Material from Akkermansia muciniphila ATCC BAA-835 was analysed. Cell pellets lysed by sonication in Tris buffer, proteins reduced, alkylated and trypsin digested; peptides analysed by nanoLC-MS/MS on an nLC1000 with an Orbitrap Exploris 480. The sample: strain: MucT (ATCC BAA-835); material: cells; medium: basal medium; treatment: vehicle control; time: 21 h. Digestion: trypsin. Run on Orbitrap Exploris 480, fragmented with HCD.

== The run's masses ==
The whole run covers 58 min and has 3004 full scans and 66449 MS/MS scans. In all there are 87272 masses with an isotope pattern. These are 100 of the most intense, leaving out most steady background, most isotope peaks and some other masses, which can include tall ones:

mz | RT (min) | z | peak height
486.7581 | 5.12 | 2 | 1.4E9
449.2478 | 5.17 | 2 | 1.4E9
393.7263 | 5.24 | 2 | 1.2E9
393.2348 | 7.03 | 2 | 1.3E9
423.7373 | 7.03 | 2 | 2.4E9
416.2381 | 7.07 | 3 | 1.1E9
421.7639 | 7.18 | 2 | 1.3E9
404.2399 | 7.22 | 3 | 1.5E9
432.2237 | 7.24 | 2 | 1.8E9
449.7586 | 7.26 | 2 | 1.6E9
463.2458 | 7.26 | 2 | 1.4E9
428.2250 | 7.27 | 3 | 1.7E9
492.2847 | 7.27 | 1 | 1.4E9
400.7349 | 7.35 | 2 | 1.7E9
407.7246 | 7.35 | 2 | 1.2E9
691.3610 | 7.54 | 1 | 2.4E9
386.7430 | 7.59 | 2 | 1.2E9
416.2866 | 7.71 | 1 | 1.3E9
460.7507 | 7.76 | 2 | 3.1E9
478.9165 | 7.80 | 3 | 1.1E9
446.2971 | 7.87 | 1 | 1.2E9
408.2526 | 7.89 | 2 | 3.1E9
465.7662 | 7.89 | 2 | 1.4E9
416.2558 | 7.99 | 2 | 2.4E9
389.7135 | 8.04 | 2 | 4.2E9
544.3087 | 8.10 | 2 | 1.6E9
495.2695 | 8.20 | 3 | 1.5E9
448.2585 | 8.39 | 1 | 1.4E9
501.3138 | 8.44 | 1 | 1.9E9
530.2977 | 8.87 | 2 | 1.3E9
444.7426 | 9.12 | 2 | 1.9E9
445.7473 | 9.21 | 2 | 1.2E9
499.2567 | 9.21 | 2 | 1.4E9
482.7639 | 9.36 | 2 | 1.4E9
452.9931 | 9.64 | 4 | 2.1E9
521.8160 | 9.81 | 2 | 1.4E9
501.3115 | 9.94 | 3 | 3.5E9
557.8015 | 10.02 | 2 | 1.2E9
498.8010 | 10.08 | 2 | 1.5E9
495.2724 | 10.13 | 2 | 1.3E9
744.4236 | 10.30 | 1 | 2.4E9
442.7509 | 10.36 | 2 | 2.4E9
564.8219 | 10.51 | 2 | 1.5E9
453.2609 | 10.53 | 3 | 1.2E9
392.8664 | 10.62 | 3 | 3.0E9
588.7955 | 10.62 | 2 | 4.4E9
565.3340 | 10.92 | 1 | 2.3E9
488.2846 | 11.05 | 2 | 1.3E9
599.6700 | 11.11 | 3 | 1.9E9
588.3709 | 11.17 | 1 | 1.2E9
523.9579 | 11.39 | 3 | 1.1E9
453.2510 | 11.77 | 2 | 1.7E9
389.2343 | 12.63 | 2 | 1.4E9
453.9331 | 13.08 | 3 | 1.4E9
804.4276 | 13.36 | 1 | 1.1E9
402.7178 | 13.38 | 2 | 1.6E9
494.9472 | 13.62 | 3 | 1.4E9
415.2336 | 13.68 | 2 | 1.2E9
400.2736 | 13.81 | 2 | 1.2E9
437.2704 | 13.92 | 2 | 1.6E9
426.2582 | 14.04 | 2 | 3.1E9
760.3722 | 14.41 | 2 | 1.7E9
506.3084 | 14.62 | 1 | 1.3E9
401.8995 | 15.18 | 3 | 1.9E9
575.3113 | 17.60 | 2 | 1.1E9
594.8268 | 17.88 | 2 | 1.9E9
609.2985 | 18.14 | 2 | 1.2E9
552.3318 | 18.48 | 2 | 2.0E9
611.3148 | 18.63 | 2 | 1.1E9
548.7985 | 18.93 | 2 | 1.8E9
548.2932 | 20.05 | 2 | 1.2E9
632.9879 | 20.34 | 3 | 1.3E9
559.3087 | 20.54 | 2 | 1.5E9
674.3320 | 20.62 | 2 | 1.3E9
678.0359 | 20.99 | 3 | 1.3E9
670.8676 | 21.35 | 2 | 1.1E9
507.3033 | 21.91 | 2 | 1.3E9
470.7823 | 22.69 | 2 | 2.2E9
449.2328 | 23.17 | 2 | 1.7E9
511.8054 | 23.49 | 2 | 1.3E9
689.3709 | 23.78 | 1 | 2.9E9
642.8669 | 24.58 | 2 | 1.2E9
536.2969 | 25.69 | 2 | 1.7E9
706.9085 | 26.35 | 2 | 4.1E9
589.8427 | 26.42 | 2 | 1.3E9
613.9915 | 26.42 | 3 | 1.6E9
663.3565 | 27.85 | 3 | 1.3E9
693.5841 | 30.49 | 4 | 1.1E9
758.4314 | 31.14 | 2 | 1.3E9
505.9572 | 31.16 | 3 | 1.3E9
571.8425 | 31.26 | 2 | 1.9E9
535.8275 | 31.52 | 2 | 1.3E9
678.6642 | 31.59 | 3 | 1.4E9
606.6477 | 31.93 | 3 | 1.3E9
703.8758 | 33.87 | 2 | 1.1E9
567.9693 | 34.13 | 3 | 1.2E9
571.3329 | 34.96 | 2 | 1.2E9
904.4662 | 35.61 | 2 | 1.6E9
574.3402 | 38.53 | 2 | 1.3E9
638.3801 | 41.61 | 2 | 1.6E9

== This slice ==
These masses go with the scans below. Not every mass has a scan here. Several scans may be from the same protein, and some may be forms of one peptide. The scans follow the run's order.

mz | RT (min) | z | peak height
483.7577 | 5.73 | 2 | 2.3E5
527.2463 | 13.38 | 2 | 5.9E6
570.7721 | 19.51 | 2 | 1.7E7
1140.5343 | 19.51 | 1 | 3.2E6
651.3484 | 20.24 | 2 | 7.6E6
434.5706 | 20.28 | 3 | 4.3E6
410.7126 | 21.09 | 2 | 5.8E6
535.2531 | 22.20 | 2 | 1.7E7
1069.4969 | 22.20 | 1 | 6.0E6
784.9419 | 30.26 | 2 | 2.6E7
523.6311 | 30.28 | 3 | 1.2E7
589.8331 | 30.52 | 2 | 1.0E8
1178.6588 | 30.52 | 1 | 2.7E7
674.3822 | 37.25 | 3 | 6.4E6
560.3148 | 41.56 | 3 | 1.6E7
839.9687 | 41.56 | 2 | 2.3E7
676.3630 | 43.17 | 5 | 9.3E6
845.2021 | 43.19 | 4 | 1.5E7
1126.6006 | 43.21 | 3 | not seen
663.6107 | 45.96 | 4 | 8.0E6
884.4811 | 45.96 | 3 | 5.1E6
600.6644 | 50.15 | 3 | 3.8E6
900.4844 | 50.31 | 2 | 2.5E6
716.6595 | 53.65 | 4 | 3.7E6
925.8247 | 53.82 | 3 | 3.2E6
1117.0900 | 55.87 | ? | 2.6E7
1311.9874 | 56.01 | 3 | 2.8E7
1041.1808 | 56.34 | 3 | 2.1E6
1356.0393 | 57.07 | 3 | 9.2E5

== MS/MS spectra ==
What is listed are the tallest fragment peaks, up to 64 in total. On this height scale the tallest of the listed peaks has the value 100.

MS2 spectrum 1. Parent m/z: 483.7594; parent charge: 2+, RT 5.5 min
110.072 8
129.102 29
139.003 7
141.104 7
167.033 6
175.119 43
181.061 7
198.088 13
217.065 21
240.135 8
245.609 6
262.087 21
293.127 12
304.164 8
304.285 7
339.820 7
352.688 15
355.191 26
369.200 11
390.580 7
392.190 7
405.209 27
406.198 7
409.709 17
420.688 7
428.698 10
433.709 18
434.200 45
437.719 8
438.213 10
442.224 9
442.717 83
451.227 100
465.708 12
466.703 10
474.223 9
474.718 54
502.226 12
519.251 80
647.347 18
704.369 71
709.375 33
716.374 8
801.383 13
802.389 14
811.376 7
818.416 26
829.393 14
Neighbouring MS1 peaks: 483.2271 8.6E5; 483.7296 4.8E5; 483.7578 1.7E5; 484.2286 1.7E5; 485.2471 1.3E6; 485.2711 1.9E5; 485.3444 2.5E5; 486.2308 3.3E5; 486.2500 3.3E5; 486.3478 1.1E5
Match: KEPKDHGR (prob. 0.90)
Fragment ions:
110.072 8 imm(H)
129.102 29 none
139.003 7 none
141.104 7 none
167.033 6 none
175.119 43 y1
181.061 7 none
198.088 13 none
217.065 21 none
240.135 8 b2-18
245.609 6 none
262.087 21 none
293.127 12 none
304.164 8 none
304.285 7 none
339.820 7 none
352.688 15 none
355.191 26 b3
369.200 11 y3
390.580 7 none
392.190 7 none
405.209 27 none
406.198 7 none
409.709 17 none
420.688 7 none
428.698 10 none
433.709 18 none
434.200 45 none
437.719 8 none
438.213 10 none
442.224 9 none
442.717 83 none
451.227 100 none
465.708 12 none
466.703 10 none
474.223 9 none
474.718 54 none
502.226 12 none
519.251 80 none
647.347 18 none
704.369 71 none
709.375 33 y6
716.374 8 none
801.383 13 none
802.389 14 none
811.376 7 none
818.416 26 none
829.393 14 none
Likely interfering peptide: M(+15.99)NGKNTER (2+), giving b2 262.087 | y2 304.164 | y3 405.209 | y4 519.251 | y5 647.347 | y6 704.369 | y7 818.416

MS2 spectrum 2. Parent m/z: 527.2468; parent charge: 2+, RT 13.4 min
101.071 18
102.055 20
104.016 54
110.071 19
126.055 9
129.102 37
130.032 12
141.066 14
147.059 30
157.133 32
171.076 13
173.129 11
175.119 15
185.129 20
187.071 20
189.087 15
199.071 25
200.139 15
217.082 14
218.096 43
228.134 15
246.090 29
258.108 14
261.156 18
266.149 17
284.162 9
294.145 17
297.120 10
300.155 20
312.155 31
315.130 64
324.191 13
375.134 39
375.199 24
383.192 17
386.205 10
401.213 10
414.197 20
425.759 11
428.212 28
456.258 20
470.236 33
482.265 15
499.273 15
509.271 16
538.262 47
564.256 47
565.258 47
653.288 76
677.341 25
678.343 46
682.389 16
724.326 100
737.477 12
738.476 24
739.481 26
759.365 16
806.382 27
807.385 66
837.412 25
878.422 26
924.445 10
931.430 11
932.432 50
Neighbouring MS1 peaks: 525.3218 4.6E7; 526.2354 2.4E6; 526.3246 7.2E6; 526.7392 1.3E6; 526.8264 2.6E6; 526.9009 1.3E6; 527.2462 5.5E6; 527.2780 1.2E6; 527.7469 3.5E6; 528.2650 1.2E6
Match: ESLADYNNK (prob. 0.99)
Fragment ions:
101.071 18 none
102.055 20 a1
104.016 54 none
110.071 19 none
126.055 9 none
129.102 37 y1-18
130.032 12 none
141.066 14 none
147.059 30 none
157.133 32 none
171.076 13 none
173.129 11 none
175.119 15 none
185.129 20 none
187.071 20 none
189.087 15 a2
199.071 25 b2-18
200.139 15 none
217.082 14 b2
218.096 43 none
228.134 15 none
246.090 29 none
258.108 14 none
261.156 18 y2
266.149 17 none
284.162 9 none
294.145 17 none
297.120 10 none
300.155 20 int LAD
312.155 31 b3-18
315.130 64 none
324.191 13 none
375.134 39 none
375.199 24 y3
383.192 17 b4-18
386.205 10 none
401.213 10 none
414.197 20 none
425.759 11 none
428.212 28 none
456.258 20 none
470.236 33 none
482.265 15 none
499.273 15 none
509.271 16 none
538.262 47 y4
564.256 47 none
565.258 47 none
653.288 76 y5
677.341 25 none
678.343 46 none
682.389 16 none
724.326 100 y6
737.477 12 none
738.476 24 none
739.481 26 none
759.365 16 none
806.382 27 none
807.385 66 none
837.412 25 y7
878.422 26 none
924.445 10 y8
931.430 11 none
932.432 50 none

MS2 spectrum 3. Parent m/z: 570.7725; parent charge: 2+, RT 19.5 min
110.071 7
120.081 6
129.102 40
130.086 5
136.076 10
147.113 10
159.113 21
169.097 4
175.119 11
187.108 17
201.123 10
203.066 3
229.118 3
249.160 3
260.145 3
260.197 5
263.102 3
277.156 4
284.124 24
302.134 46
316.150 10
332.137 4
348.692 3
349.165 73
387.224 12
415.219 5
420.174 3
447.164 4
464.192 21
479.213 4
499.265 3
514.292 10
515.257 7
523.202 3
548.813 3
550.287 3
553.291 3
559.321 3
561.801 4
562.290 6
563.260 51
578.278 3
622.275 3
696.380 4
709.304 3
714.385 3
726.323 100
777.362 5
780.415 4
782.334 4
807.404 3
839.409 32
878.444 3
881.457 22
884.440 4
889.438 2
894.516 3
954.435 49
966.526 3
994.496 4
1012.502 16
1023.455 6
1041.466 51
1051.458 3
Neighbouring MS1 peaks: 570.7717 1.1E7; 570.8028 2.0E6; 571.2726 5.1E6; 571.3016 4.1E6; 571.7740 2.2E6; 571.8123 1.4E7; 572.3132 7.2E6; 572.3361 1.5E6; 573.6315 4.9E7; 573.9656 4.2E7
Match: VSDLYVDC(+71.04)R (prob. 0.90)
Fragment ions:
110.071 7 none
120.081 6 none
129.102 40 none
130.086 5 none
136.076 10 imm(Y)
147.113 10 none
159.113 21 a2
169.097 4 b2-18
175.119 11 y1
187.108 17 b2
201.123 10 int DL-28
203.066 3 int SD
229.118 3 int DL
249.160 3 int LY-28
260.145 3 none
260.197 5 none
263.102 3 none
277.156 4 int LY
284.124 24 b3-18
302.134 46 b3
316.150 10 int SDL
332.137 4 y2-17
348.692 3 none
349.165 73 y2
387.224 12 a4
415.219 5 b4
420.174 3 none
447.164 4 y3-17
464.192 21 y3
479.213 4 int SDLY
499.265 3 none
514.292 10 none
515.257 7 none
523.202 3 none
548.813 3 none
550.287 3 a5
553.291 3 none
559.321 3 none
561.801 4 none
562.290 6 none
563.260 51 y4
578.278 3 b5
622.275 3 none
696.380 4 none
709.304 3 none
714.385 3 none
726.323 100 y5
777.362 5 none
780.415 4 none
782.334 4 none
807.404 3 none
839.409 32 y6
878.444 3 none
881.457 22 none
884.440 4 none
889.438 2 none
894.516 3 none
954.435 49 y7
966.526 3 none
994.496 4 none
1012.502 16 none
1023.455 6 y8-18
1041.466 51 y8
1051.458 3 none

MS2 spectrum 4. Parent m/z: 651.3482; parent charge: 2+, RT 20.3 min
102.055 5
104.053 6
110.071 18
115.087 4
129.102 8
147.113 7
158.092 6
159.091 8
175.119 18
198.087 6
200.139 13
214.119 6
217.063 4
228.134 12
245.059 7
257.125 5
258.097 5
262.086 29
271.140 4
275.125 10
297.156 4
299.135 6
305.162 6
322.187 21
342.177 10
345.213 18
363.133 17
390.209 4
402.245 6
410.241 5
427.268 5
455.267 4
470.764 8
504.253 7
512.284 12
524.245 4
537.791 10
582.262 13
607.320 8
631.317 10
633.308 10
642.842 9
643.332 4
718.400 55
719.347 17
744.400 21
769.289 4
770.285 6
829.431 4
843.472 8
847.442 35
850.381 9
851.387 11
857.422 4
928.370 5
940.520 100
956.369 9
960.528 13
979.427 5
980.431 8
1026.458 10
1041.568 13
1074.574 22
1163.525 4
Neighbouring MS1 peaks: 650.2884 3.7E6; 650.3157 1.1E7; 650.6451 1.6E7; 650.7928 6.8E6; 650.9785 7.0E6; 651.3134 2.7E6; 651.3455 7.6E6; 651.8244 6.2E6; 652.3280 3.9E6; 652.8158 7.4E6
Match: AGVNIEPFNGKR (prob. 0.90)
Fragment ions:
102.055 5 imm(E)
104.053 6 none
110.071 18 none
115.087 4 none
129.102 8 none
147.113 7 none
158.092 6 y1-17
159.091 8 none
175.119 18 y1
198.087 6 none
200.139 13 a3
214.119 6 none
217.063 4 none
228.134 12 b3
245.059 7 none
257.125 5 none
258.097 5 none
262.086 29 none
271.140 4 int GVN
275.125 10 none
297.156 4 none
299.135 6 none
305.162 6 none
322.187 21 none
342.177 10 b4
345.213 18 none
363.133 17 none
390.209 4 none
402.245 6 none
410.241 5 none
427.268 5 none
455.267 4 none
470.764 8 none
504.253 7 none
512.284 12 none
524.245 4 none
537.791 10 y9^2
582.262 13 none
607.320 8 y11-17^2
631.317 10 none
633.308 10 none
642.842 9 precursor-17^2
643.332 4 none
718.400 55 y6
719.347 17 none
744.400 21 none
769.289 4 none
770.285 6 none
829.431 4 y7-18
843.472 8 none
847.442 35 y7
850.381 9 none
851.387 11 none
857.422 4 none
928.370 5 none
940.520 100 none
956.369 9 none
960.528 13 y8
979.427 5 none
980.431 8 none
1026.458 10 none
1041.568 13 none
1074.574 22 y9
1163.525 4 none
Likely interfering peptide: M(+15.99)NTPVLNDNLR (2+), giving b2 262.086 | b3 363.133 | y3 402.245 | y5 631.317 | y6 744.400 | y7 843.472 | y8 940.520 | y9 1041.568

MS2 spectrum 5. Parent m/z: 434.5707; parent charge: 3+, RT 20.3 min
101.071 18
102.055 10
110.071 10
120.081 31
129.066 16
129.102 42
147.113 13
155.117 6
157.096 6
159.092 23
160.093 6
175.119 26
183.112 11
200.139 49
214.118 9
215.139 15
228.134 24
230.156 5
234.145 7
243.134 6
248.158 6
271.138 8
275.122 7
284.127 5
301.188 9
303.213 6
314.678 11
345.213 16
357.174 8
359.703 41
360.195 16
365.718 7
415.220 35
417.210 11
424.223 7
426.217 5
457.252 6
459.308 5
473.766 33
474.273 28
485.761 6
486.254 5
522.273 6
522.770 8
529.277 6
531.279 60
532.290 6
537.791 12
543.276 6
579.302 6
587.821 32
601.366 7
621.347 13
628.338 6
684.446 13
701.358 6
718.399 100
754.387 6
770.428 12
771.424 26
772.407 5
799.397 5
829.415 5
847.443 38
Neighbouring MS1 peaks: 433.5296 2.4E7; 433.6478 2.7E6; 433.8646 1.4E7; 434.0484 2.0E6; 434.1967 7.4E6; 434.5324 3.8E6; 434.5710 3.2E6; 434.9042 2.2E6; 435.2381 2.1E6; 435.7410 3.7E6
The same neutral mass as scan 4, in a different charge state and at about the same time. Shared peaks include scan 4's b3, y1, y6, y7 and y9^2.
Match: AGVNIEPFNGKR (prob. 0.99)
Fragment ions:
101.071 18 a2
102.055 10 imm(E)
110.071 10 none
120.081 31 imm(F)
129.066 16 b2
129.102 42 int GV-28
147.113 13 none
155.117 6 none
157.096 6 int GV
159.092 23 none
160.093 6 none
175.119 26 y1
183.112 11 none
200.139 49 a3
214.118 9 int VN
215.139 15 int IE-28
228.134 24 b3
230.156 5 none
234.145 7 none
243.134 6 int IE
248.158 6 none
271.138 8 int GVN
275.122 7 none
284.127 5 none
301.188 9 none
303.213 6 y2
314.678 11 none
345.213 16 none
357.174 8 int NIE
359.703 41 y6^2
360.195 16 none
365.718 7 none
415.220 35 y7-18^2
417.210 11 none
424.223 7 y7^2
426.217 5 none
457.252 6 y4-17
459.308 5 none
473.766 33 none
474.273 28 y4
485.761 6 none
486.254 5 none
522.273 6 none
522.770 8 none
529.277 6 y9-17^2
531.279 60 none
532.290 6 none
537.791 12 y9^2
543.276 6 none
579.302 6 none
587.821 32 none
601.366 7 none
621.347 13 y5
628.338 6 none
684.446 13 none
701.358 6 none
718.399 100 y6
754.387 6 none
770.428 12 none
771.424 26 none
772.407 5 none
799.397 5 none
829.415 5 none
847.443 38 y7

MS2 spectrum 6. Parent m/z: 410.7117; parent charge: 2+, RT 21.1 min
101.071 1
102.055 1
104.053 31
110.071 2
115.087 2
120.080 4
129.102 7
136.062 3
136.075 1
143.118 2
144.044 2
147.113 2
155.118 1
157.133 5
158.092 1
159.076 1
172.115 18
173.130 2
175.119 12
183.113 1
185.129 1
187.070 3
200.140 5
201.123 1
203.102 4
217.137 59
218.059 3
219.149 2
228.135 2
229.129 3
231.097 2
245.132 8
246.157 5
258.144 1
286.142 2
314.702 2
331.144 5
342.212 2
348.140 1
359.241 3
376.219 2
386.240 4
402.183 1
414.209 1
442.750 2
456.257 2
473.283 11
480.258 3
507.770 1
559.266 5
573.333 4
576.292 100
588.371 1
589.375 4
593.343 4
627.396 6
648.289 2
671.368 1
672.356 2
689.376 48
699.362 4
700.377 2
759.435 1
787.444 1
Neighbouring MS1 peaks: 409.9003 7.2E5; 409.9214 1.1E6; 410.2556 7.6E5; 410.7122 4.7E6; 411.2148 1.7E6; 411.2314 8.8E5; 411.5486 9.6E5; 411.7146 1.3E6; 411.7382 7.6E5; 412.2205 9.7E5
Match: MLCNLAR (prob. 0.99)
Fragment ions:
101.071 1 none
102.055 1 none
104.053 31 imm(M)
110.071 2 none
115.087 2 none
120.080 4 none
129.102 7 none
136.062 3 none
136.075 1 none
143.118 2 none
144.044 2 none
147.113 2 none
155.118 1 none
157.133 5 int LA-28
158.092 1 y1-17
159.076 1 none
172.115 18 none
173.130 2 none
175.119 12 y1
183.113 1 none
185.129 1 int LA
187.070 3 none
200.140 5 int NL-28
201.123 1 none
203.102 4 none
217.137 59 a2
218.059 3 int CN
219.149 2 none
228.135 2 int NL
229.129 3 y2-17
231.097 2 none
245.132 8 b2
246.157 5 y2
258.144 1 none
286.142 2 none
314.702 2 none
331.144 5 int LCN
342.212 2 y3-17
348.140 1 b3
359.241 3 y3
376.219 2 none
386.240 4 none
402.183 1 int CNLA
414.209 1 none
442.750 2 none
456.257 2 y4-17
473.283 11 y4
480.258 3 none
507.770 1 none
559.266 5 y5-17
573.333 4 none
576.292 100 y5
588.371 1 none
589.375 4 none
593.343 4 none
627.396 6 none
648.289 2 none
671.368 1 none
672.356 2 none
689.376 48 y6
699.362 4 none
700.377 2 none
759.435 1 none
787.444 1 none

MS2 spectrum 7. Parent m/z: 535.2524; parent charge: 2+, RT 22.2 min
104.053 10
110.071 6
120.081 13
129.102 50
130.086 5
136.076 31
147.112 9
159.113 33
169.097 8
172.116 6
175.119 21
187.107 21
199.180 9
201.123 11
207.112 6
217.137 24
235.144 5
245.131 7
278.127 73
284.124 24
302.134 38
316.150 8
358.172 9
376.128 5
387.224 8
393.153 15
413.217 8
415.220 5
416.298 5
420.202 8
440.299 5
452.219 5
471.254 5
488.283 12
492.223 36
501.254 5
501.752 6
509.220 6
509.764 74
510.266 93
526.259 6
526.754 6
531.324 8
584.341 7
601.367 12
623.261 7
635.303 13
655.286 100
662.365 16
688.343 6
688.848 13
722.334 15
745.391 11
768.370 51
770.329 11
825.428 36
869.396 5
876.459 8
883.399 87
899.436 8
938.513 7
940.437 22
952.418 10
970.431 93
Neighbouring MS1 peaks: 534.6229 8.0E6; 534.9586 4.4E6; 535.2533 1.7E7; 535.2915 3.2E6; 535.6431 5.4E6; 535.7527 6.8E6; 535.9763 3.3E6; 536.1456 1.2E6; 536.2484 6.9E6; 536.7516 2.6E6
Compared with scan 3, this peptide measures about 71.04 Da lighter. The peaks in common include scan 3's b2, b3, b4 and y1. Moved by the same mass: that scan's y2 to 278.127, y3 to 393.153, y4 to 492.223, y5 to 655.286, y6 to 768.370.
Match: VSDLYVDCR (prob. 0.99)
Fragment ions:
104.053 10 none
110.071 6 none
120.081 13 none
129.102 50 none
130.086 5 none
136.076 31 imm(Y)
147.112 9 none
159.113 33 a2
169.097 8 b2-18
172.116 6 none
175.119 21 y1
187.107 21 b2
199.180 9 none
201.123 11 none
207.112 6 none
217.137 24 none
235.144 5 none
245.131 7 none
278.127 73 y2
284.124 24 b3-18
302.134 38 b3
316.150 8 int SDL
358.172 9 none
376.128 5 y3-17
387.224 8 a4
393.153 15 y3
413.217 8 none
415.220 5 b4
416.298 5 none
420.202 8 none
440.299 5 none
452.219 5 none
471.254 5 none
488.283 12 none
492.223 36 y4
501.254 5 none
501.752 6 none
509.220 6 none
509.764 74 none
510.266 93 none
526.259 6 none
526.754 6 none
531.324 8 none
584.341 7 none
601.367 12 none
623.261 7 none
635.303 13 none
655.286 100 y5
662.365 16 none
688.343 6 none
688.848 13 none
722.334 15 none
745.391 11 none
768.370 51 y6
770.329 11 none
825.428 36 none
869.396 5 none
876.459 8 none
883.399 87 y7
899.436 8 none
938.513 7 none
940.437 22 none
952.418 10 y8-18
970.431 93 y8
Likely interfering peptide: MLYMDKIR (2+), giving b2 245.131 | y3 416.298 | y4 531.324 | y5 662.365 | y6 825.428 | y7 938.513

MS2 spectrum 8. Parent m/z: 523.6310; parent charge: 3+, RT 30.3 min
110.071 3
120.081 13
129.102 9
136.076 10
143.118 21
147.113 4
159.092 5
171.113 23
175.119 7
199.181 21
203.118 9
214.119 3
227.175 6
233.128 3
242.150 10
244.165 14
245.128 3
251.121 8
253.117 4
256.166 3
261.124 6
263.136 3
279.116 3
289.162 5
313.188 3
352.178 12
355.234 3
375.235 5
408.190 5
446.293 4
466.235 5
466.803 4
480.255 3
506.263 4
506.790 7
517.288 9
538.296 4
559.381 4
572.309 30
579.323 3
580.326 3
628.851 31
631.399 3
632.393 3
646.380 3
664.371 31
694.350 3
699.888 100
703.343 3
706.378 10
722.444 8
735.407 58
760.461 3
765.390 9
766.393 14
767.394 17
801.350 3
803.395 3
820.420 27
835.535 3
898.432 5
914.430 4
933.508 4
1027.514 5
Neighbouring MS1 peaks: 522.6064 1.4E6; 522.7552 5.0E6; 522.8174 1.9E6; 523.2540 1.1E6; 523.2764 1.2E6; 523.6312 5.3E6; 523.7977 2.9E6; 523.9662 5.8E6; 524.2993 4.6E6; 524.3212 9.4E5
Match: VAAALVLLDREEGGR (prob. 0.99)
Fragment ions:
110.071 3 none
120.081 13 none
129.102 9 none
136.076 10 none
143.118 21 a2
147.113 4 none
159.092 5 none
171.113 23 b2
175.119 7 y1
199.181 21 none
203.118 9 none
214.119 3 int AAA
227.175 6 none
233.128 3 none
242.150 10 b3
244.165 14 none
245.128 3 none
251.121 8 none
253.117 4 none
256.166 3 int AAL
261.124 6 none
263.136 3 none
279.116 3 none
289.162 5 y3
313.188 3 b4
352.178 12 y6^2
355.234 3 int AALV
375.235 5 none
408.190 5 none
446.293 4 none
466.235 5 y8^2
466.803 4 none
480.255 3 none
506.263 4 none
506.790 7 none
517.288 9 none
538.296 4 none
559.381 4 none
572.309 30 y10^2
579.323 3 none
580.326 3 none
628.851 31 y11^2
631.399 3 none
632.393 3 none
646.380 3 none
664.371 31 y12^2
694.350 3 none
699.888 100 y13^2
703.343 3 y6
706.378 10 none
722.444 8 none
735.407 58 y14^2
760.461 3 none
765.390 9 none
766.393 14 none
767.394 17 none
801.350 3 y7-17
803.395 3 none
820.420 27 none
835.535 3 none
898.432 5 none
914.430 4 y8-17
933.508 4 none
1027.514 5 y9-17
Likely interfering peptide: LINSIFDPK (2+), giving y1 147.113 | b2 227.175 | y2 244.165 | y4 506.263 | y6 706.378 | y7 820.420 | y8 933.508

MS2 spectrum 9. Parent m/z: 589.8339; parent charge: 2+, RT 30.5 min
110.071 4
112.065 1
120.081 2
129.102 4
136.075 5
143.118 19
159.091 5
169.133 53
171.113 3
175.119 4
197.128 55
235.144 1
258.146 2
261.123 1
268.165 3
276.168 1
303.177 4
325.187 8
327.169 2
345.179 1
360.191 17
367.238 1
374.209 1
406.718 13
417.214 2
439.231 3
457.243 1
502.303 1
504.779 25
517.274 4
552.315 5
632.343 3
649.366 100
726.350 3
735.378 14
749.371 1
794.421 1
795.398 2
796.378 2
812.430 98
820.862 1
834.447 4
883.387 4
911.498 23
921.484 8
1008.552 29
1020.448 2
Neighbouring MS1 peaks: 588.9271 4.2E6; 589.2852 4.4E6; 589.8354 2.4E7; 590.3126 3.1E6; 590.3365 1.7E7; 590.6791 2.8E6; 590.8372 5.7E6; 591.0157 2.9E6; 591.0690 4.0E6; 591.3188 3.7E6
Match: GIPVYPLYTR (prob. 0.99)
Fragment ions:
110.071 4 none
112.065 1 none
120.081 2 none
129.102 4 none
136.075 5 imm(Y)
143.118 19 a2
159.091 5 none
169.133 53 int PV-28
171.113 3 b2
175.119 4 y1
197.128 55 int PV
235.144 1 none
258.146 2 none
261.123 1 int YP
268.165 3 b3
276.168 1 y2
303.177 4 none
325.187 8 y5^2
327.169 2 none
345.179 1 none
360.191 17 int PVY
367.238 1 b4
374.209 1 int YPL
406.718 13 y6^2
417.214 2 none
439.231 3 y3
457.243 1 int PVYP
502.303 1 none
504.779 25 y8^2
517.274 4 none
552.315 5 y4
632.343 3 y5-17
649.366 100 y5
726.350 3 none
735.378 14 none
749.371 1 none
794.421 1 y6-18
795.398 2 y6-17
796.378 2 none
812.430 98 y6
820.862 1 none
834.447 4 none
883.387 4 none
911.498 23 y7
921.484 8 none
1008.552 29 y8
1020.448 2 none

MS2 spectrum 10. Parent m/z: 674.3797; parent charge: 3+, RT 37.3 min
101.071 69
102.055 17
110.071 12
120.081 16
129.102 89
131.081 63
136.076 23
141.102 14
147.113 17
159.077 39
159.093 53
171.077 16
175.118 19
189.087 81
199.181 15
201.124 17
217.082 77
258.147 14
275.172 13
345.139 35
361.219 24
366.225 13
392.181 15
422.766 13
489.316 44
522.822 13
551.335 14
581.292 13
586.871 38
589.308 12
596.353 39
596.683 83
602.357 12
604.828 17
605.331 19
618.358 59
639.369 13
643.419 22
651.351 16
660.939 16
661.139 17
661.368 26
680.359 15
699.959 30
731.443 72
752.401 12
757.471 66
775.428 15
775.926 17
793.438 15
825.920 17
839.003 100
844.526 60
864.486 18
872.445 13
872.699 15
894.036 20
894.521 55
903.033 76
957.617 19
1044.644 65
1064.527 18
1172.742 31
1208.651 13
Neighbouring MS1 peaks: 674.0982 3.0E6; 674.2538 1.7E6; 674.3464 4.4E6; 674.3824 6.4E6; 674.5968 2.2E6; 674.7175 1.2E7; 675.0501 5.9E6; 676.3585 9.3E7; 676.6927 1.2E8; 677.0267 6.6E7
Match: SEQYDLLKSILLEKSVR (prob. 0.99)
Fragment ions:
101.071 69 imm(Q)
102.055 17 imm(E)
110.071 12 none
120.081 16 none
129.102 89 none
131.081 63 none
136.076 23 imm(Y)
141.102 14 none
147.113 17 none
159.077 39 none
159.093 53 none
171.077 16 none
175.118 19 y1
189.087 81 a2
199.181 15 none
201.124 17 int SI
217.082 77 b2
258.147 14 int EK
275.172 13 none
345.139 35 b3
361.219 24 y3
366.225 13 y6^2
392.181 15 int YDL
422.766 13 y7^2
489.316 44 y4
522.822 13 y9^2
551.335 14 none
581.292 13 none
586.871 38 y10^2
589.308 12 b10^2
596.353 39 none
596.683 83 none
602.357 12 y15^3
604.828 17 none
605.331 19 none
618.358 59 y5
639.369 13 none
643.419 22 y11^2
651.351 16 none
660.939 16 none
661.139 17 none
661.368 26 none
680.359 15 none
699.959 30 y12^2
731.443 72 y6
752.401 12 none
757.471 66 y13^2
775.428 15 none
775.926 17 none
793.438 15 none
825.920 17 none
839.003 100 y14^2
844.526 60 y7
864.486 18 none
872.445 13 none
872.699 15 none
894.036 20 y15-18^2
894.521 55 y15-17^2
903.033 76 y15^2
957.617 19 y8
1044.644 65 y9
1064.527 18 b9
1172.742 31 y10
1208.651 13 none

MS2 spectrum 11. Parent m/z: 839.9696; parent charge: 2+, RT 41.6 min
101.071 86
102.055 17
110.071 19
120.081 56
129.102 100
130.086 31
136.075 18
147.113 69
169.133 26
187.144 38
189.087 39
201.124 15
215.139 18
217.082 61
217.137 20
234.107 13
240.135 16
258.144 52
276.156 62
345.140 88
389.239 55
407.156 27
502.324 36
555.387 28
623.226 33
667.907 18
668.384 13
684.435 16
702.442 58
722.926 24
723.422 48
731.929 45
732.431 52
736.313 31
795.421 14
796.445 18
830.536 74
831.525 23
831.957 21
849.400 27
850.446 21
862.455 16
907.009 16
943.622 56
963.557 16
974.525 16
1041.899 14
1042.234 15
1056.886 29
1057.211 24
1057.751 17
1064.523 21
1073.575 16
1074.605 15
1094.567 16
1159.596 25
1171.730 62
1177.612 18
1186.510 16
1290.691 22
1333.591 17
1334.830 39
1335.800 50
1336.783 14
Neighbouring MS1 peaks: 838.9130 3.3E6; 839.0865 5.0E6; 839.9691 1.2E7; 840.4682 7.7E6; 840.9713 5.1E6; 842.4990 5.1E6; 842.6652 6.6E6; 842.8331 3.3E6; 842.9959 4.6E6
Compared with scan 10, this peptide measures about 342.19 Da lighter. Recurring here: scan 10's b2, b3 and b9. Shifted by that mass, divided by the ion's charge: that scan's y7 to 502.324 (y4 here), y9 to 702.442 (y6 here), y10 to 830.536 (y7 here), y14^2 to 667.907 (y11^2 here), y15^2 to 731.929 (y12^2 here).
Match: SEQYDLLKSILLEK (prob. 0.99)
Fragment ions:
101.071 86 imm(Q)
102.055 17 imm(E)
110.071 19 none
120.081 56 none
129.102 100 y1-18
130.086 31 y1-17
136.075 18 imm(Y)
147.113 69 y1
169.133 26 none
187.144 38 none
189.087 39 a2
201.124 15 int SI
215.139 18 none
217.082 61 b2
217.137 20 none
234.107 13 none
240.135 16 none
258.144 52 y2-18
276.156 62 y2
345.140 88 b3
389.239 55 y3
407.156 27 int QYD
502.324 36 y4
555.387 28 none
623.226 33 b5
667.907 18 y11^2
668.384 13 none
684.435 16 y6-18
702.442 58 y6
722.926 24 y12-18^2
723.422 48 y12-17^2
731.929 45 y12^2
732.431 52 y12^2 13C
736.313 31 b6
795.421 14 none
796.445 18 y13^2
830.536 74 y7
831.525 23 none
831.957 21 none
849.400 27 b7
850.446 21 none
862.455 16 none
907.009 16 none
943.622 56 y8
963.557 16 none
974.525 16 none
1041.899 14 none
1042.234 15 none
1056.886 29 none
1057.211 24 none
1057.751 17 none
1064.523 21 b9
1073.575 16 none
1074.605 15 none
1094.567 16 none
1159.596 25 b10-18
1171.730 62 y10
1177.612 18 b10
1186.510 16 none
1290.691 22 b11
1333.591 17 none
1334.830 39 none
1335.800 50 none
1336.783 14 none

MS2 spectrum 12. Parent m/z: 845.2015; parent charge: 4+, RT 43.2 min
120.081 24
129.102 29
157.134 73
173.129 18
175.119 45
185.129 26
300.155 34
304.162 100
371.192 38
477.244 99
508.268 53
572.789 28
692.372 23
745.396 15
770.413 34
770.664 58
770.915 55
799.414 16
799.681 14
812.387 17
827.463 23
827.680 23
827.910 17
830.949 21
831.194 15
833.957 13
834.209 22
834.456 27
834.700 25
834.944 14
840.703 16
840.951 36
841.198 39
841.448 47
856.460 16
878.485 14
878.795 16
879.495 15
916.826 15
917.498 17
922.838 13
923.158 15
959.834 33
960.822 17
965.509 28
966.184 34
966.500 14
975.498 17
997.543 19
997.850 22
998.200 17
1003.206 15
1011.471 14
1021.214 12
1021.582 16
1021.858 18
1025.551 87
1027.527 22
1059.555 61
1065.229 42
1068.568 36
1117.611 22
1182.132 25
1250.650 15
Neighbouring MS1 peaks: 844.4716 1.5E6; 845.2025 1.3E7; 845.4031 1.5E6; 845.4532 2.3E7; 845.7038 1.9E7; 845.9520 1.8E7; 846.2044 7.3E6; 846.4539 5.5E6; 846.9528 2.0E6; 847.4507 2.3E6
Match: AIDAIEAEGGRVAAALVLLDREEGGRQAIEER (prob. 0.90)
Fragment ions:
120.081 24 none
129.102 29 none
157.134 73 a2
173.129 18 none
175.119 45 y1
185.129 26 b2
300.155 34 b3
304.162 100 y2
371.192 38 b4
477.244 99 y12^3
508.268 53 y9^2
572.789 28 y10^2
692.372 23 none
745.396 15 none
770.413 34 y29^4
770.664 58 y29^4 13C
770.915 55 y29^4 13C2
799.414 16 none
799.681 14 none
812.387 17 none
827.463 23 none
827.680 23 none
827.910 17 none
830.949 21 none
831.194 15 none
833.957 13 none
834.209 22 none
834.456 27 none
834.700 25 none
834.944 14 none
840.703 16 precursor-18^4
840.951 36 precursor-17^4
841.198 39 precursor-17^4 13C
841.448 47 precursor-17^4 13C2
856.460 16 none
878.485 14 none
878.795 16 none
879.495 15 none
916.826 15 none
917.498 17 none
922.838 13 none
923.158 15 none
959.834 33 none
960.822 17 none
965.509 28 y27^3
966.184 34 none
966.500 14 none
975.498 17 none
997.543 19 none
997.850 22 none
998.200 17 none
1003.206 15 y28^3
1011.471 14 none
1021.214 12 none
1021.582 16 none
1021.858 18 none
1025.551 87 b30^3
1027.527 22 none
1059.555 61 none
1065.229 42 y30^3
1068.568 36 b31^3
1117.611 22 b22^2
1182.132 25 b23^2
1250.650 15 none

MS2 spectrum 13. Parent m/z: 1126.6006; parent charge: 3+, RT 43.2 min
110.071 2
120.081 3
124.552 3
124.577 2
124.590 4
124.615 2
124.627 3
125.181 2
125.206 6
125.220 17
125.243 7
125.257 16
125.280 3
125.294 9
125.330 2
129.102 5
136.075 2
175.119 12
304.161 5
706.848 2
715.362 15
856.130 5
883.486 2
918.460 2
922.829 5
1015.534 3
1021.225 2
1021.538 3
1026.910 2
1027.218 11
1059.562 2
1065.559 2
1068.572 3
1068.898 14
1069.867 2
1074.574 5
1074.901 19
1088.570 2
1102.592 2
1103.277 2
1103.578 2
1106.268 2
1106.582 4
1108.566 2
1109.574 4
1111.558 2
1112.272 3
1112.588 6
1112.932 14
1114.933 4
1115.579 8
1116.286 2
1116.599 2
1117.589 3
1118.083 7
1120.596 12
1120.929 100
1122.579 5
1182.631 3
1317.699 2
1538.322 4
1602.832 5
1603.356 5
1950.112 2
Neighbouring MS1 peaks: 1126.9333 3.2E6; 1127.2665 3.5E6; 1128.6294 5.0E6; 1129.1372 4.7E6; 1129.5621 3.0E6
Same neutral mass as scan 12, in a different charge state and at about the same time. Recurring here: scan 12's b22^2, y1 and y2.
Match: AIDAIEAEGGRVAAALVLLDREEGGRQAIEER (prob. 0.60)
Fragment ions:
110.071 2 none
120.081 3 none
124.552 3 none
124.577 2 none
124.590 4 none
124.615 2 none
124.627 3 none
125.181 2 none
125.206 6 none
125.220 17 none
125.243 7 none
125.257 16 none
125.280 3 none
125.294 9 none
125.330 2 none
129.102 5 none
136.075 2 none
175.119 12 y1
304.161 5 y2
706.848 2 y12-17^2
715.362 15 y12^2
856.130 5 none
883.486 2 y7-18
918.460 2 none
922.829 5 none
1015.534 3 y9
1021.225 2 none
1021.538 3 none
1026.910 2 none
1027.218 11 none
1059.562 2 none
1065.559 2 none
1068.572 3 none
1068.898 14 none
1069.867 2 none
1074.574 5 none
1074.901 19 none
1088.570 2 none
1102.592 2 none
1103.277 2 none
1103.578 2 none
1106.268 2 none
1106.582 4 none
1108.566 2 none
1109.574 4 none
1111.558 2 none
1112.272 3 none
1112.588 6 none
1112.932 14 none
1114.933 4 none
1115.579 8 none
1116.286 2 none
1116.599 2 none
1117.589 3 b22^2
1118.083 7 b22^2 13C
1120.596 12 precursor-18^3
1120.929 100 precursor-17^3
1122.579 5 none
1182.631 3 b12
1317.699 2 none
1538.322 4 none
1602.832 5 none
1603.356 5 none
1950.112 2 none

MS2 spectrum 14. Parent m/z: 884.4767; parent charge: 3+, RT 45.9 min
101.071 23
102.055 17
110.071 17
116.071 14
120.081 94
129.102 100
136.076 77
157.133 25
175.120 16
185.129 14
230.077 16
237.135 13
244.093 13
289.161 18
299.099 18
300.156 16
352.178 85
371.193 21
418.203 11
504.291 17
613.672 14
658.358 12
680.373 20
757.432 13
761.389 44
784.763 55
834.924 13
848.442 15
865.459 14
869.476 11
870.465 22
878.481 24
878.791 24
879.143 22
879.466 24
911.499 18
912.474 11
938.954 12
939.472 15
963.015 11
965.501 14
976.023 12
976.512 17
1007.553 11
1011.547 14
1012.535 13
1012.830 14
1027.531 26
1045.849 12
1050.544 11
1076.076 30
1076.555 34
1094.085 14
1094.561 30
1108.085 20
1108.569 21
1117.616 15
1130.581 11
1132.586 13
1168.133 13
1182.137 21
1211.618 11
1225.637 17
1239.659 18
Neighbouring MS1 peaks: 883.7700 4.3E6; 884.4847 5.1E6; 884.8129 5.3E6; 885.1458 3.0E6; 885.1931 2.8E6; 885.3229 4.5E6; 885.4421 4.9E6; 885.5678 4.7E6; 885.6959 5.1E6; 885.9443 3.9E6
Compared with scan 12, the neutral mass is about 726.37 Da lighter. Shared peaks include that scan's b2, b3, b4, b22^2, b23^2 and y1.
Match: AIDAIEAEGGRVAAALVLLDREEGGR (prob. 0.90)
Fragment ions:
101.071 23 none
102.055 17 imm(E)
110.071 17 none
116.071 14 none
120.081 94 none
129.102 100 none
136.076 77 none
157.133 25 a2
175.120 16 y1
185.129 14 b2
230.077 16 none
237.135 13 none
244.093 13 int EGG
289.161 18 y3
299.099 18 none
300.156 16 b3
352.178 85 y6^2
371.193 21 b4
418.203 11 y4
504.291 17 none
613.672 14 none
658.358 12 none
680.373 20 none
757.432 13 none
761.389 44 none
784.763 55 y23^3
834.924 13 none
848.442 15 none
865.459 14 none
869.476 11 none
870.465 22 none
878.481 24 precursor-18^3
878.791 24 precursor-17^3
879.143 22 none
879.466 24 none
911.499 18 y18-17^2
912.474 11 none
938.954 12 none
939.472 15 none
963.015 11 none
965.501 14 none
976.023 12 y19-17^2
976.512 17 none
1007.553 11 none
1011.547 14 y20-17^2
1012.535 13 none
1012.830 14 none
1027.531 26 y9-17
1045.849 12 none
1050.544 11 none
1076.076 30 y21-17^2
1076.555 34 none
1094.085 14 none
1094.561 30 none
1108.085 20 none
1108.569 21 none
1117.616 15 b22^2
1130.581 11 none
1132.586 13 none
1168.133 13 y23-17^2
1182.137 21 b23^2
1211.618 11 none
1225.637 17 y24-17^2
1239.659 18 y11-17

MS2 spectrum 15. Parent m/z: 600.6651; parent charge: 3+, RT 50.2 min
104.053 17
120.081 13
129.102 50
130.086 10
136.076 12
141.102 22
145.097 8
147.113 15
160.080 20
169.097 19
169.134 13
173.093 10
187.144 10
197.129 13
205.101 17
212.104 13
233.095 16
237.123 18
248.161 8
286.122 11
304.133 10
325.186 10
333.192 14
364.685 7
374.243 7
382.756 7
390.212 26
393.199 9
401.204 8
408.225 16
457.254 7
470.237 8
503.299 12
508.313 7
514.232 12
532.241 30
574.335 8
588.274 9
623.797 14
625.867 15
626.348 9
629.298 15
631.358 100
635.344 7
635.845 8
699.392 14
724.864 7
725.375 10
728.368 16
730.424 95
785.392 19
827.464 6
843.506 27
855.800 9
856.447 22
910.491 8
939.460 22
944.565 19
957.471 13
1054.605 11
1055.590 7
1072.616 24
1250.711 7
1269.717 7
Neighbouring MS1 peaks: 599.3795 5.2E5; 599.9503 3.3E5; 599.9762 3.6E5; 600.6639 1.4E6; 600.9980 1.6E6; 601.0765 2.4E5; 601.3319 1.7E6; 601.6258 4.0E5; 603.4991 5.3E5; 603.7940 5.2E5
Match: MTALDPVGATLVGALGWK (prob. 0.99)
Fragment ions:
104.053 17 imm(M)
120.081 13 none
129.102 50 y1-18
130.086 10 y1-17
136.076 12 none
141.102 22 none
145.097 8 int TA-28
147.113 15 y1
160.080 20 none
169.097 19 none
169.134 13 int PV-28
173.093 10 int TA
187.144 10 none
197.129 13 int PV
205.101 17 a2
212.104 13 none
233.095 16 b2
237.123 18 none
248.161 8 none
286.122 11 b3-18
304.133 10 b3
325.186 10 int PVGA
333.192 14 y2
364.685 7 none
374.243 7 none
382.756 7 none
390.212 26 y3
393.199 9 none
401.204 8 int TALD
408.225 16 none
457.254 7 none
470.237 8 none
503.299 12 y4
508.313 7 none
514.232 12 b5-18
532.241 30 b5
574.335 8 y5
588.274 9 none
623.797 14 none
625.867 15 y13-18^2
626.348 9 none
629.298 15 b6
631.358 100 y6
635.344 7 none
635.845 8 none
699.392 14 none
724.864 7 none
725.375 10 none
728.368 16 b7
730.424 95 y7
785.392 19 b8
827.464 6 none
843.506 27 y8
855.800 9 none
856.447 22 none
910.491 8 none
939.460 22 b10-18
944.565 19 y9
957.471 13 b10
1054.605 11 y11-18
1055.590 7 y11-17
1072.616 24 y11
1250.711 7 none
1269.717 7 none

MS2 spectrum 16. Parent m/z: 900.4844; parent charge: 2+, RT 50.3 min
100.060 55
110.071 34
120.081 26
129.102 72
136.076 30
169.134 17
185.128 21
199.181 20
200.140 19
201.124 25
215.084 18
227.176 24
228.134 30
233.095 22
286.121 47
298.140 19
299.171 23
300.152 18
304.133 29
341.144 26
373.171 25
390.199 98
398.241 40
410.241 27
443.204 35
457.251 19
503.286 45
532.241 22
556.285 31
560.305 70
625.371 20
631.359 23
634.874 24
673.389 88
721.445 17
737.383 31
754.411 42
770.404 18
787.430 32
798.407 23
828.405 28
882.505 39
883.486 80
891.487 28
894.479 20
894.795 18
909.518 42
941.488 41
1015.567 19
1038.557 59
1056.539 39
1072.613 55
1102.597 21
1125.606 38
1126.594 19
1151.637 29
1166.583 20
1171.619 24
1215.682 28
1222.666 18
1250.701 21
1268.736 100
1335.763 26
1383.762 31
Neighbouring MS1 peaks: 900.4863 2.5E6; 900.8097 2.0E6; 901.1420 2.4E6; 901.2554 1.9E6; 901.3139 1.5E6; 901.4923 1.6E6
Same neutral mass as scan 15, at another charge and at about the same time. Shared peaks include that scan's b2, b3, b5, y6 and y11.
Match: MTALDPVGATLVGALGWK (prob. 0.90)
Fragment ions:
100.060 55 none
110.071 34 none
120.081 26 none
129.102 72 y1-18
136.076 30 none
169.134 17 none
185.128 21 none
199.181 20 none
200.140 19 none
201.124 25 none
215.084 18 b2-18
227.176 24 none
228.134 30 none
233.095 22 b2
286.121 47 b3-18
298.140 19 none
299.171 23 none
300.152 18 none
304.133 29 b3
341.144 26 none
373.171 25 none
390.199 98 none
398.241 40 none
410.241 27 none
443.204 35 none
457.251 19 none
503.286 45 none
532.241 22 b5
556.285 31 none
560.305 70 none
625.371 20 none
631.359 23 y6
634.874 24 y13^2
673.389 88 none
721.445 17 none
737.383 31 none
754.411 42 none
770.404 18 none
787.430 32 none
798.407 23 none
828.405 28 none
882.505 39 none
883.486 80 none
891.487 28 precursor-18^2
894.479 20 none
894.795 18 none
909.518 42 none
941.488 41 none
1015.567 19 none
1038.557 59 none
1056.539 39 none
1072.613 55 y11
1102.597 21 none
1125.606 38 none
1126.594 19 none
1151.637 29 none
1166.583 20 none
1171.619 24 none
1215.682 28 none
1222.666 18 none
1250.701 21 none
1268.736 100 y13
1335.763 26 none
1383.762 31 y14
Likely interfering peptide: IANWVINNISAVLNEK (2+), giving b2 185.128 | b3 299.171 | y3 390.199 | y4 503.286 | y6 673.389 | b10 1125.606

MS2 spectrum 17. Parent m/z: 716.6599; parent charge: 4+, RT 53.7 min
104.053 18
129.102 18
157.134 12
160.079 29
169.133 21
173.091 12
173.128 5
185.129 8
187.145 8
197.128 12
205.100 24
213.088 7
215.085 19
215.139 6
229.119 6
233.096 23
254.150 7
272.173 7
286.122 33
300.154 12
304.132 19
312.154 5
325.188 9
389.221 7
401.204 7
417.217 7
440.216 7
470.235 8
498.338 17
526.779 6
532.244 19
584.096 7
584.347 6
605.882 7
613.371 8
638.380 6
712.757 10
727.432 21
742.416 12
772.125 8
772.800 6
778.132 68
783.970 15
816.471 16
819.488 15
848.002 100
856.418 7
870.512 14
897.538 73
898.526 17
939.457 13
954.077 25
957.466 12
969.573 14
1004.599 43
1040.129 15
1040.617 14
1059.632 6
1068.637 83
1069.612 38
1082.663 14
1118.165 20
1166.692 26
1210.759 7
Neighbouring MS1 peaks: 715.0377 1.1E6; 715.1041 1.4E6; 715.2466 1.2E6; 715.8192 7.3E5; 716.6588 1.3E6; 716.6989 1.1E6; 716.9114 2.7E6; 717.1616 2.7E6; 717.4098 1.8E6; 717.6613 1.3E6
Against scan 15, the neutral mass is about 1063.64 Da heavier. The peaks in common include that scan's b2, b3, b5 and b10. Moved by the same mass: scan 15's y1 to 1210.759 (y10 here).
Match: MTALDPVGATLVGALGWKLVKEDILPR (prob. 0.99)
Fragment ions:
104.053 18 imm(M)
129.102 18 none
157.134 12 int AL-28
160.079 29 none
169.133 21 int PV-28
173.091 12 int TA
173.128 5 none
185.129 8 int AL
187.145 8 int TL-28
197.128 12 int PV
205.100 24 a2
213.088 7 int DP
215.085 19 b2-18
215.139 6 int TL
229.119 6 int LD
233.096 23 b2
254.150 7 int PVG
272.173 7 y2
286.122 33 b3-18
300.154 12 int ALD
304.132 19 b3
312.154 5 int DPV
325.188 9 int PVGA
389.221 7 a4
401.204 7 int TALD
417.217 7 b4
440.216 7 none
470.235 8 none
498.338 17 y4
526.779 6 none
532.244 19 b5
584.096 7 none
584.347 6 none
605.882 7 y10^2
613.371 8 y5
638.380 6 none
712.757 10 y20^3
727.432 21 y12^2
742.416 12 y6
772.125 8 none
772.800 6 none
778.132 68 y22^3
783.970 15 y13^2
816.471 16 y23^3
819.488 15 y14^2
848.002 100 y15^2
856.418 7 b9
870.512 14 y7
897.538 73 y16^2
898.526 17 none
939.457 13 b10-18
954.077 25 y17^2
957.466 12 b10
969.573 14 y8
1004.599 43 y18^2
1040.129 15 y19^2
1040.617 14 none
1059.632 6 y20-18^2
1068.637 83 y20^2
1069.612 38 none
1082.663 14 y9
1118.165 20 y21^2
1166.692 26 y22^2
1210.759 7 y10

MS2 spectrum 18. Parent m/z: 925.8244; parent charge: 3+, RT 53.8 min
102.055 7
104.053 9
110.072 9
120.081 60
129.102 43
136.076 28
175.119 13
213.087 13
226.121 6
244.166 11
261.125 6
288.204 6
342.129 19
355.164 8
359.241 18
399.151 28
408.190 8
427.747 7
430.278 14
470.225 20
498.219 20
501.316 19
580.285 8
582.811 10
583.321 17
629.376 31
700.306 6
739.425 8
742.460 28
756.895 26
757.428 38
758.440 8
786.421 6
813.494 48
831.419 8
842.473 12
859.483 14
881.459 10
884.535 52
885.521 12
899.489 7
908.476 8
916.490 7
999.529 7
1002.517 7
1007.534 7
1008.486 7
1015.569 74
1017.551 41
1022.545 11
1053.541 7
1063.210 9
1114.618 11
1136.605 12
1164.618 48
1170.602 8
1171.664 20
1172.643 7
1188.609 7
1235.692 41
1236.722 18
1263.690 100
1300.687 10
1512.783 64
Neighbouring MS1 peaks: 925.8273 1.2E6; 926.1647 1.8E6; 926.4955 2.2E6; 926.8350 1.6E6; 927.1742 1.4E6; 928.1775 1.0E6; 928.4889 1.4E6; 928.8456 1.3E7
Match: RLWISTPYFVPDEGVMAALQAAALR (prob. 0.99)
Fragment ions:
102.055 7 imm(E)
104.053 9 imm(M)
110.072 9 none
120.081 60 imm(F)
129.102 43 none
136.076 28 imm(Y)
175.119 13 y1
213.087 13 int PD
226.121 6 none
244.166 11 none
261.125 6 int PY
288.204 6 y2
342.129 19 int PDE
355.164 8 none
359.241 18 y3
399.151 28 int PDEG
408.190 8 int PYF
427.747 7 b7^2
430.278 14 y4
470.225 20 none
498.219 20 int PDEGV
501.316 19 y5
580.285 8 none
582.811 10 b9^2
583.321 17 none
629.376 31 y6
700.306 6 none
739.425 8 b6-18
742.460 28 y7
756.895 26 y15^2
757.428 38 b6
758.440 8 none
786.421 6 none
813.494 48 y8
831.419 8 b14^2
842.473 12 none
859.483 14 none
881.459 10 none
884.535 52 y9
885.521 12 none
899.489 7 none
908.476 8 none
916.490 7 none
999.529 7 b8-18
1002.517 7 none
1007.534 7 none
1008.486 7 none
1015.569 74 y10
1017.551 41 b8
1022.545 11 none
1053.541 7 none
1063.210 9 none
1114.618 11 none
1136.605 12 none
1164.618 48 b9
1170.602 8 none
1171.664 20 y12
1172.643 7 none
1188.609 7 none
1235.692 41 a10
1236.722 18 none
1263.690 100 b10
1300.687 10 y13
1512.783 64 y15

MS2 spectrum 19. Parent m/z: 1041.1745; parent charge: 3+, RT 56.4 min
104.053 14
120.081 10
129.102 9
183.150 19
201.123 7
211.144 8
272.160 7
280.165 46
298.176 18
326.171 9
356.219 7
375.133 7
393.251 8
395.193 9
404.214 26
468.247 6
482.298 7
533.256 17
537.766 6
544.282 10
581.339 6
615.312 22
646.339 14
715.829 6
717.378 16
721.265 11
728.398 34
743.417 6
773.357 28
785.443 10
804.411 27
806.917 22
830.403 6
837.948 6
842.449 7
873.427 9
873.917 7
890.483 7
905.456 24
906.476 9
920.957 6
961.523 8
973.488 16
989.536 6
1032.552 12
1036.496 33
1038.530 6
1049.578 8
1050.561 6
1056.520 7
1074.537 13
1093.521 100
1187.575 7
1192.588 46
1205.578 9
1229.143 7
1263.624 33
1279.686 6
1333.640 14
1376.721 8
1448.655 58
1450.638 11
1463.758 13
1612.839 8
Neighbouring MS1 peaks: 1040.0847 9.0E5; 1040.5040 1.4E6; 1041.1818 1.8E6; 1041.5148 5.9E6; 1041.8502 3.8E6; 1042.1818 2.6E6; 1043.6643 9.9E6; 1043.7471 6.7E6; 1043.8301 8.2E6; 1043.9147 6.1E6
Match: FPEVAAIGGMTMGADPISLAVGMTSALEGAEK (prob. 0.85)
Fragment ions:
104.053 14 imm(M)
120.081 10 imm(F)
129.102 9 y1-18
183.150 19 int PI-28
201.123 7 int IS
211.144 8 int PI
272.160 7 int SLA
280.165 46 int PIS-18
298.176 18 int PIS
326.171 9 int PEV
356.219 7 none
375.133 7 int MGAD
393.251 8 none
395.193 9 none
404.214 26 y4
468.247 6 int PEVAA
482.298 7 int PISLA
533.256 17 y5
537.766 6 none
544.282 10 b5
581.339 6 none
615.312 22 b6
646.339 14 y6
715.829 6 none
717.378 16 y7
721.265 11 none
728.398 34 b7
743.417 6 none
773.357 28 none
785.443 10 none
804.411 27 y8
806.917 22 none
830.403 6 none
837.948 6 none
842.449 7 b9
873.427 9 none
873.917 7 none
890.483 7 none
905.456 24 y9
906.476 9 none
920.957 6 none
961.523 8 none
973.488 16 b10
989.536 6 none
1032.552 12 none
1036.496 33 y10
1038.530 6 none
1049.578 8 none
1050.561 6 none
1056.520 7 b11-18
1074.537 13 b11
1093.521 100 y11
1187.575 7 none
1192.588 46 y12
1205.578 9 b12
1229.143 7 none
1263.624 33 y13
1279.686 6 none
1333.640 14 b14
1376.721 8 y14
1448.655 58 b15
1450.638 11 none
1463.758 13 none
1612.839 8 none
Likely interfering peptide: ATTMPLVFQSRDWTHGVYVGATMGSEMTAAAFGNIGQVR (4+), giving y7 743.417 | y8 890.483 | y9 961.523 | y10 1032.552

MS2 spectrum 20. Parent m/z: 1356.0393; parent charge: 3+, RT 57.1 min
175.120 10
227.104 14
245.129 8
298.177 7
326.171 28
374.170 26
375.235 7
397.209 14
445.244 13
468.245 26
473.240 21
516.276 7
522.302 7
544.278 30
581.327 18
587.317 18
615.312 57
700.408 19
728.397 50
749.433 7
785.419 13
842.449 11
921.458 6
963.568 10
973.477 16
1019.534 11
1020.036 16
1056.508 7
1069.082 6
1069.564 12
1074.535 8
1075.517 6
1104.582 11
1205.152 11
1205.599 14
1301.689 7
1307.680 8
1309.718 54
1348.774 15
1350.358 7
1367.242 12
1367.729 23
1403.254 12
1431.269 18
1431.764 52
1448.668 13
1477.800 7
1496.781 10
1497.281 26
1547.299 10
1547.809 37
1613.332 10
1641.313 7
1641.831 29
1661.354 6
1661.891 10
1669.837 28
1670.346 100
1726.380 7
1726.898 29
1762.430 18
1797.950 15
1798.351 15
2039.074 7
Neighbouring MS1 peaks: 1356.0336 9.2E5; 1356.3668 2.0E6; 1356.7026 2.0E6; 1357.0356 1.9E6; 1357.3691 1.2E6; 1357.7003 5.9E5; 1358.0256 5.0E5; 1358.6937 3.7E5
Compared with scan 19, the neutral mass is about 944.59 Da heavier. The peaks in common include scan 19's b5, b6, b7, b9, b10, b11 and b15.
Match: FPEVAAIGGMTMGADPISLAVGMTSALEGAEKTLQVFTVR (prob. 0.85)
Fragment ions:
175.120 10 y1
227.104 14 int PE
245.129 8 b2
298.177 7 int PIS
326.171 28 int PEV
374.170 26 b3
375.235 7 y3
397.209 14 int PEVA
445.244 13 a4
468.245 26 int PEVAA
473.240 21 b4
516.276 7 none
522.302 7 y4
544.278 30 b5
581.327 18 int PEVAAI
587.317 18 a6
615.312 57 b6
700.408 19 a7
728.397 50 b7
749.433 7 y6
785.419 13 b8
842.449 11 b9
921.458 6 none
963.568 10 y8
973.477 16 b10
1019.534 11 y19^2
1020.036 16 y19^2 13C
1056.508 7 b11-18
1069.082 6 y20^2
1069.564 12 none
1074.535 8 b11
1075.517 6 none
1104.582 11 y21^2
1205.152 11 none
1205.599 14 none
1301.689 7 none
1307.680 8 none
1309.718 54 y25^2
1348.774 15 y12
1350.358 7 precursor-17^3
1367.242 12 y26^2
1367.729 23 none
1403.254 12 none
1431.269 18 y28^2
1431.764 52 y28^2 13C
1448.668 13 b15
1477.800 7 y13
1496.781 10 y29^2
1497.281 26 y29^2 13C
1547.299 10 y30^2
1547.809 37 none
1613.332 10 none
1641.313 7 y32^2
1641.831 29 none
1661.354 6 y33-17^2
1661.891 10 y15
1669.837 28 y33^2
1670.346 100 y33^2 13C
1726.380 7 y34^2
1726.898 29 none
1762.430 18 none
1797.950 15 none
1798.351 15 none
2039.074 7 none

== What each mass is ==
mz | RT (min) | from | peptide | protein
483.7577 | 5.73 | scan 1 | KEPKDHGR | pyrE
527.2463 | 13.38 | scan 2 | ESLADYNNK | Cardiolipin synthase (B2UP72)
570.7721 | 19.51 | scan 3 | VSDLYVDC(+71.04)R | pyrE
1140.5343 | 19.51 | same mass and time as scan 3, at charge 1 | VSDLYVDC(+71.04)R | pyrE
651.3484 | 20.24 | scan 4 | AGVNIEPFNGKR | Cardiolipin synthase (B2UP72)
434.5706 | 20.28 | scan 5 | AGVNIEPFNGKR | Cardiolipin synthase (B2UP72)
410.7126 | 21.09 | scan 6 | MLCNLAR | Cardiolipin synthase (B2UP72)
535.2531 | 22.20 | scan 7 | VSDLYVDCR | pyrE
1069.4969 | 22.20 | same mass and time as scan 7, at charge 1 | VSDLYVDCR | pyrE
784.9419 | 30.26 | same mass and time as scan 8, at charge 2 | VAAALVLLDREEGGR | pyrE
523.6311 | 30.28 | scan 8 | VAAALVLLDREEGGR | pyrE
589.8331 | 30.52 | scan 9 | GIPVYPLYTR | pyrE
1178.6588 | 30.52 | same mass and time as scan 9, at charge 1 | GIPVYPLYTR | pyrE
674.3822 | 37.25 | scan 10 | SEQYDLLKSILLEKSVR | pyrE
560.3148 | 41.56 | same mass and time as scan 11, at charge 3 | SEQYDLLKSILLEK | pyrE
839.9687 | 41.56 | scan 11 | SEQYDLLKSILLEK | pyrE
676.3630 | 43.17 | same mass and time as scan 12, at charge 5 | AIDAIEAEGGRVAAALVLLDREEGGRQAIEER | pyrE
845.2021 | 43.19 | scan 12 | AIDAIEAEGGRVAAALVLLDREEGGRQAIEER | pyrE
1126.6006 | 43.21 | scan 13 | AIDAIEAEGGRVAAALVLLDREEGGRQAIEER (uncertain) | pyrE, if the peptide is right
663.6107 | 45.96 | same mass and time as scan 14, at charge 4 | AIDAIEAEGGRVAAALVLLDREEGGR | pyrE
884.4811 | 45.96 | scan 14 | AIDAIEAEGGRVAAALVLLDREEGGR | pyrE
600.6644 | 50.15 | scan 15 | MTALDPVGATLVGALGWK | pyrE
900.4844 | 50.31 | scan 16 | MTALDPVGATLVGALGWK | pyrE
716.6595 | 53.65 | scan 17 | MTALDPVGATLVGALGWKLVKEDILPR | pyrE
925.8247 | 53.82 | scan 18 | RLWISTPYFVPDEGVMAALQAAALR | Cardiolipin synthase (B2UP72)
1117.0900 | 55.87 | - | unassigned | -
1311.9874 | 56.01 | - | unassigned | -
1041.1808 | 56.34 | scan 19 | FPEVAAIGGMTMGADPISLAVGMTSALEGAEK | pyrE
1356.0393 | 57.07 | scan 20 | FPEVAAIGGMTMGADPISLAVGMTSALEGAEKTLQVFTVR | pyrE

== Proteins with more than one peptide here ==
- Scans 1, 3, 7, 8, 9, 10, 11, 12, 14, 15, 16, 17, 19 and 20: 12 peptides of Orotate phosphoribosyltransferase (pyrE, B2UPP1). These scans cover residues 2-18, 29-112 and 142-183 of its 189 residues. Scan 13 may belong here too.
- Scans 2, 4, 5, 6 and 18: 4 peptides of Cardiolipin synthase (Amuc_2033, B2UP72). These scans cover residues 199-210, 334-358, 458-466 and 472-478 of its 484 residues.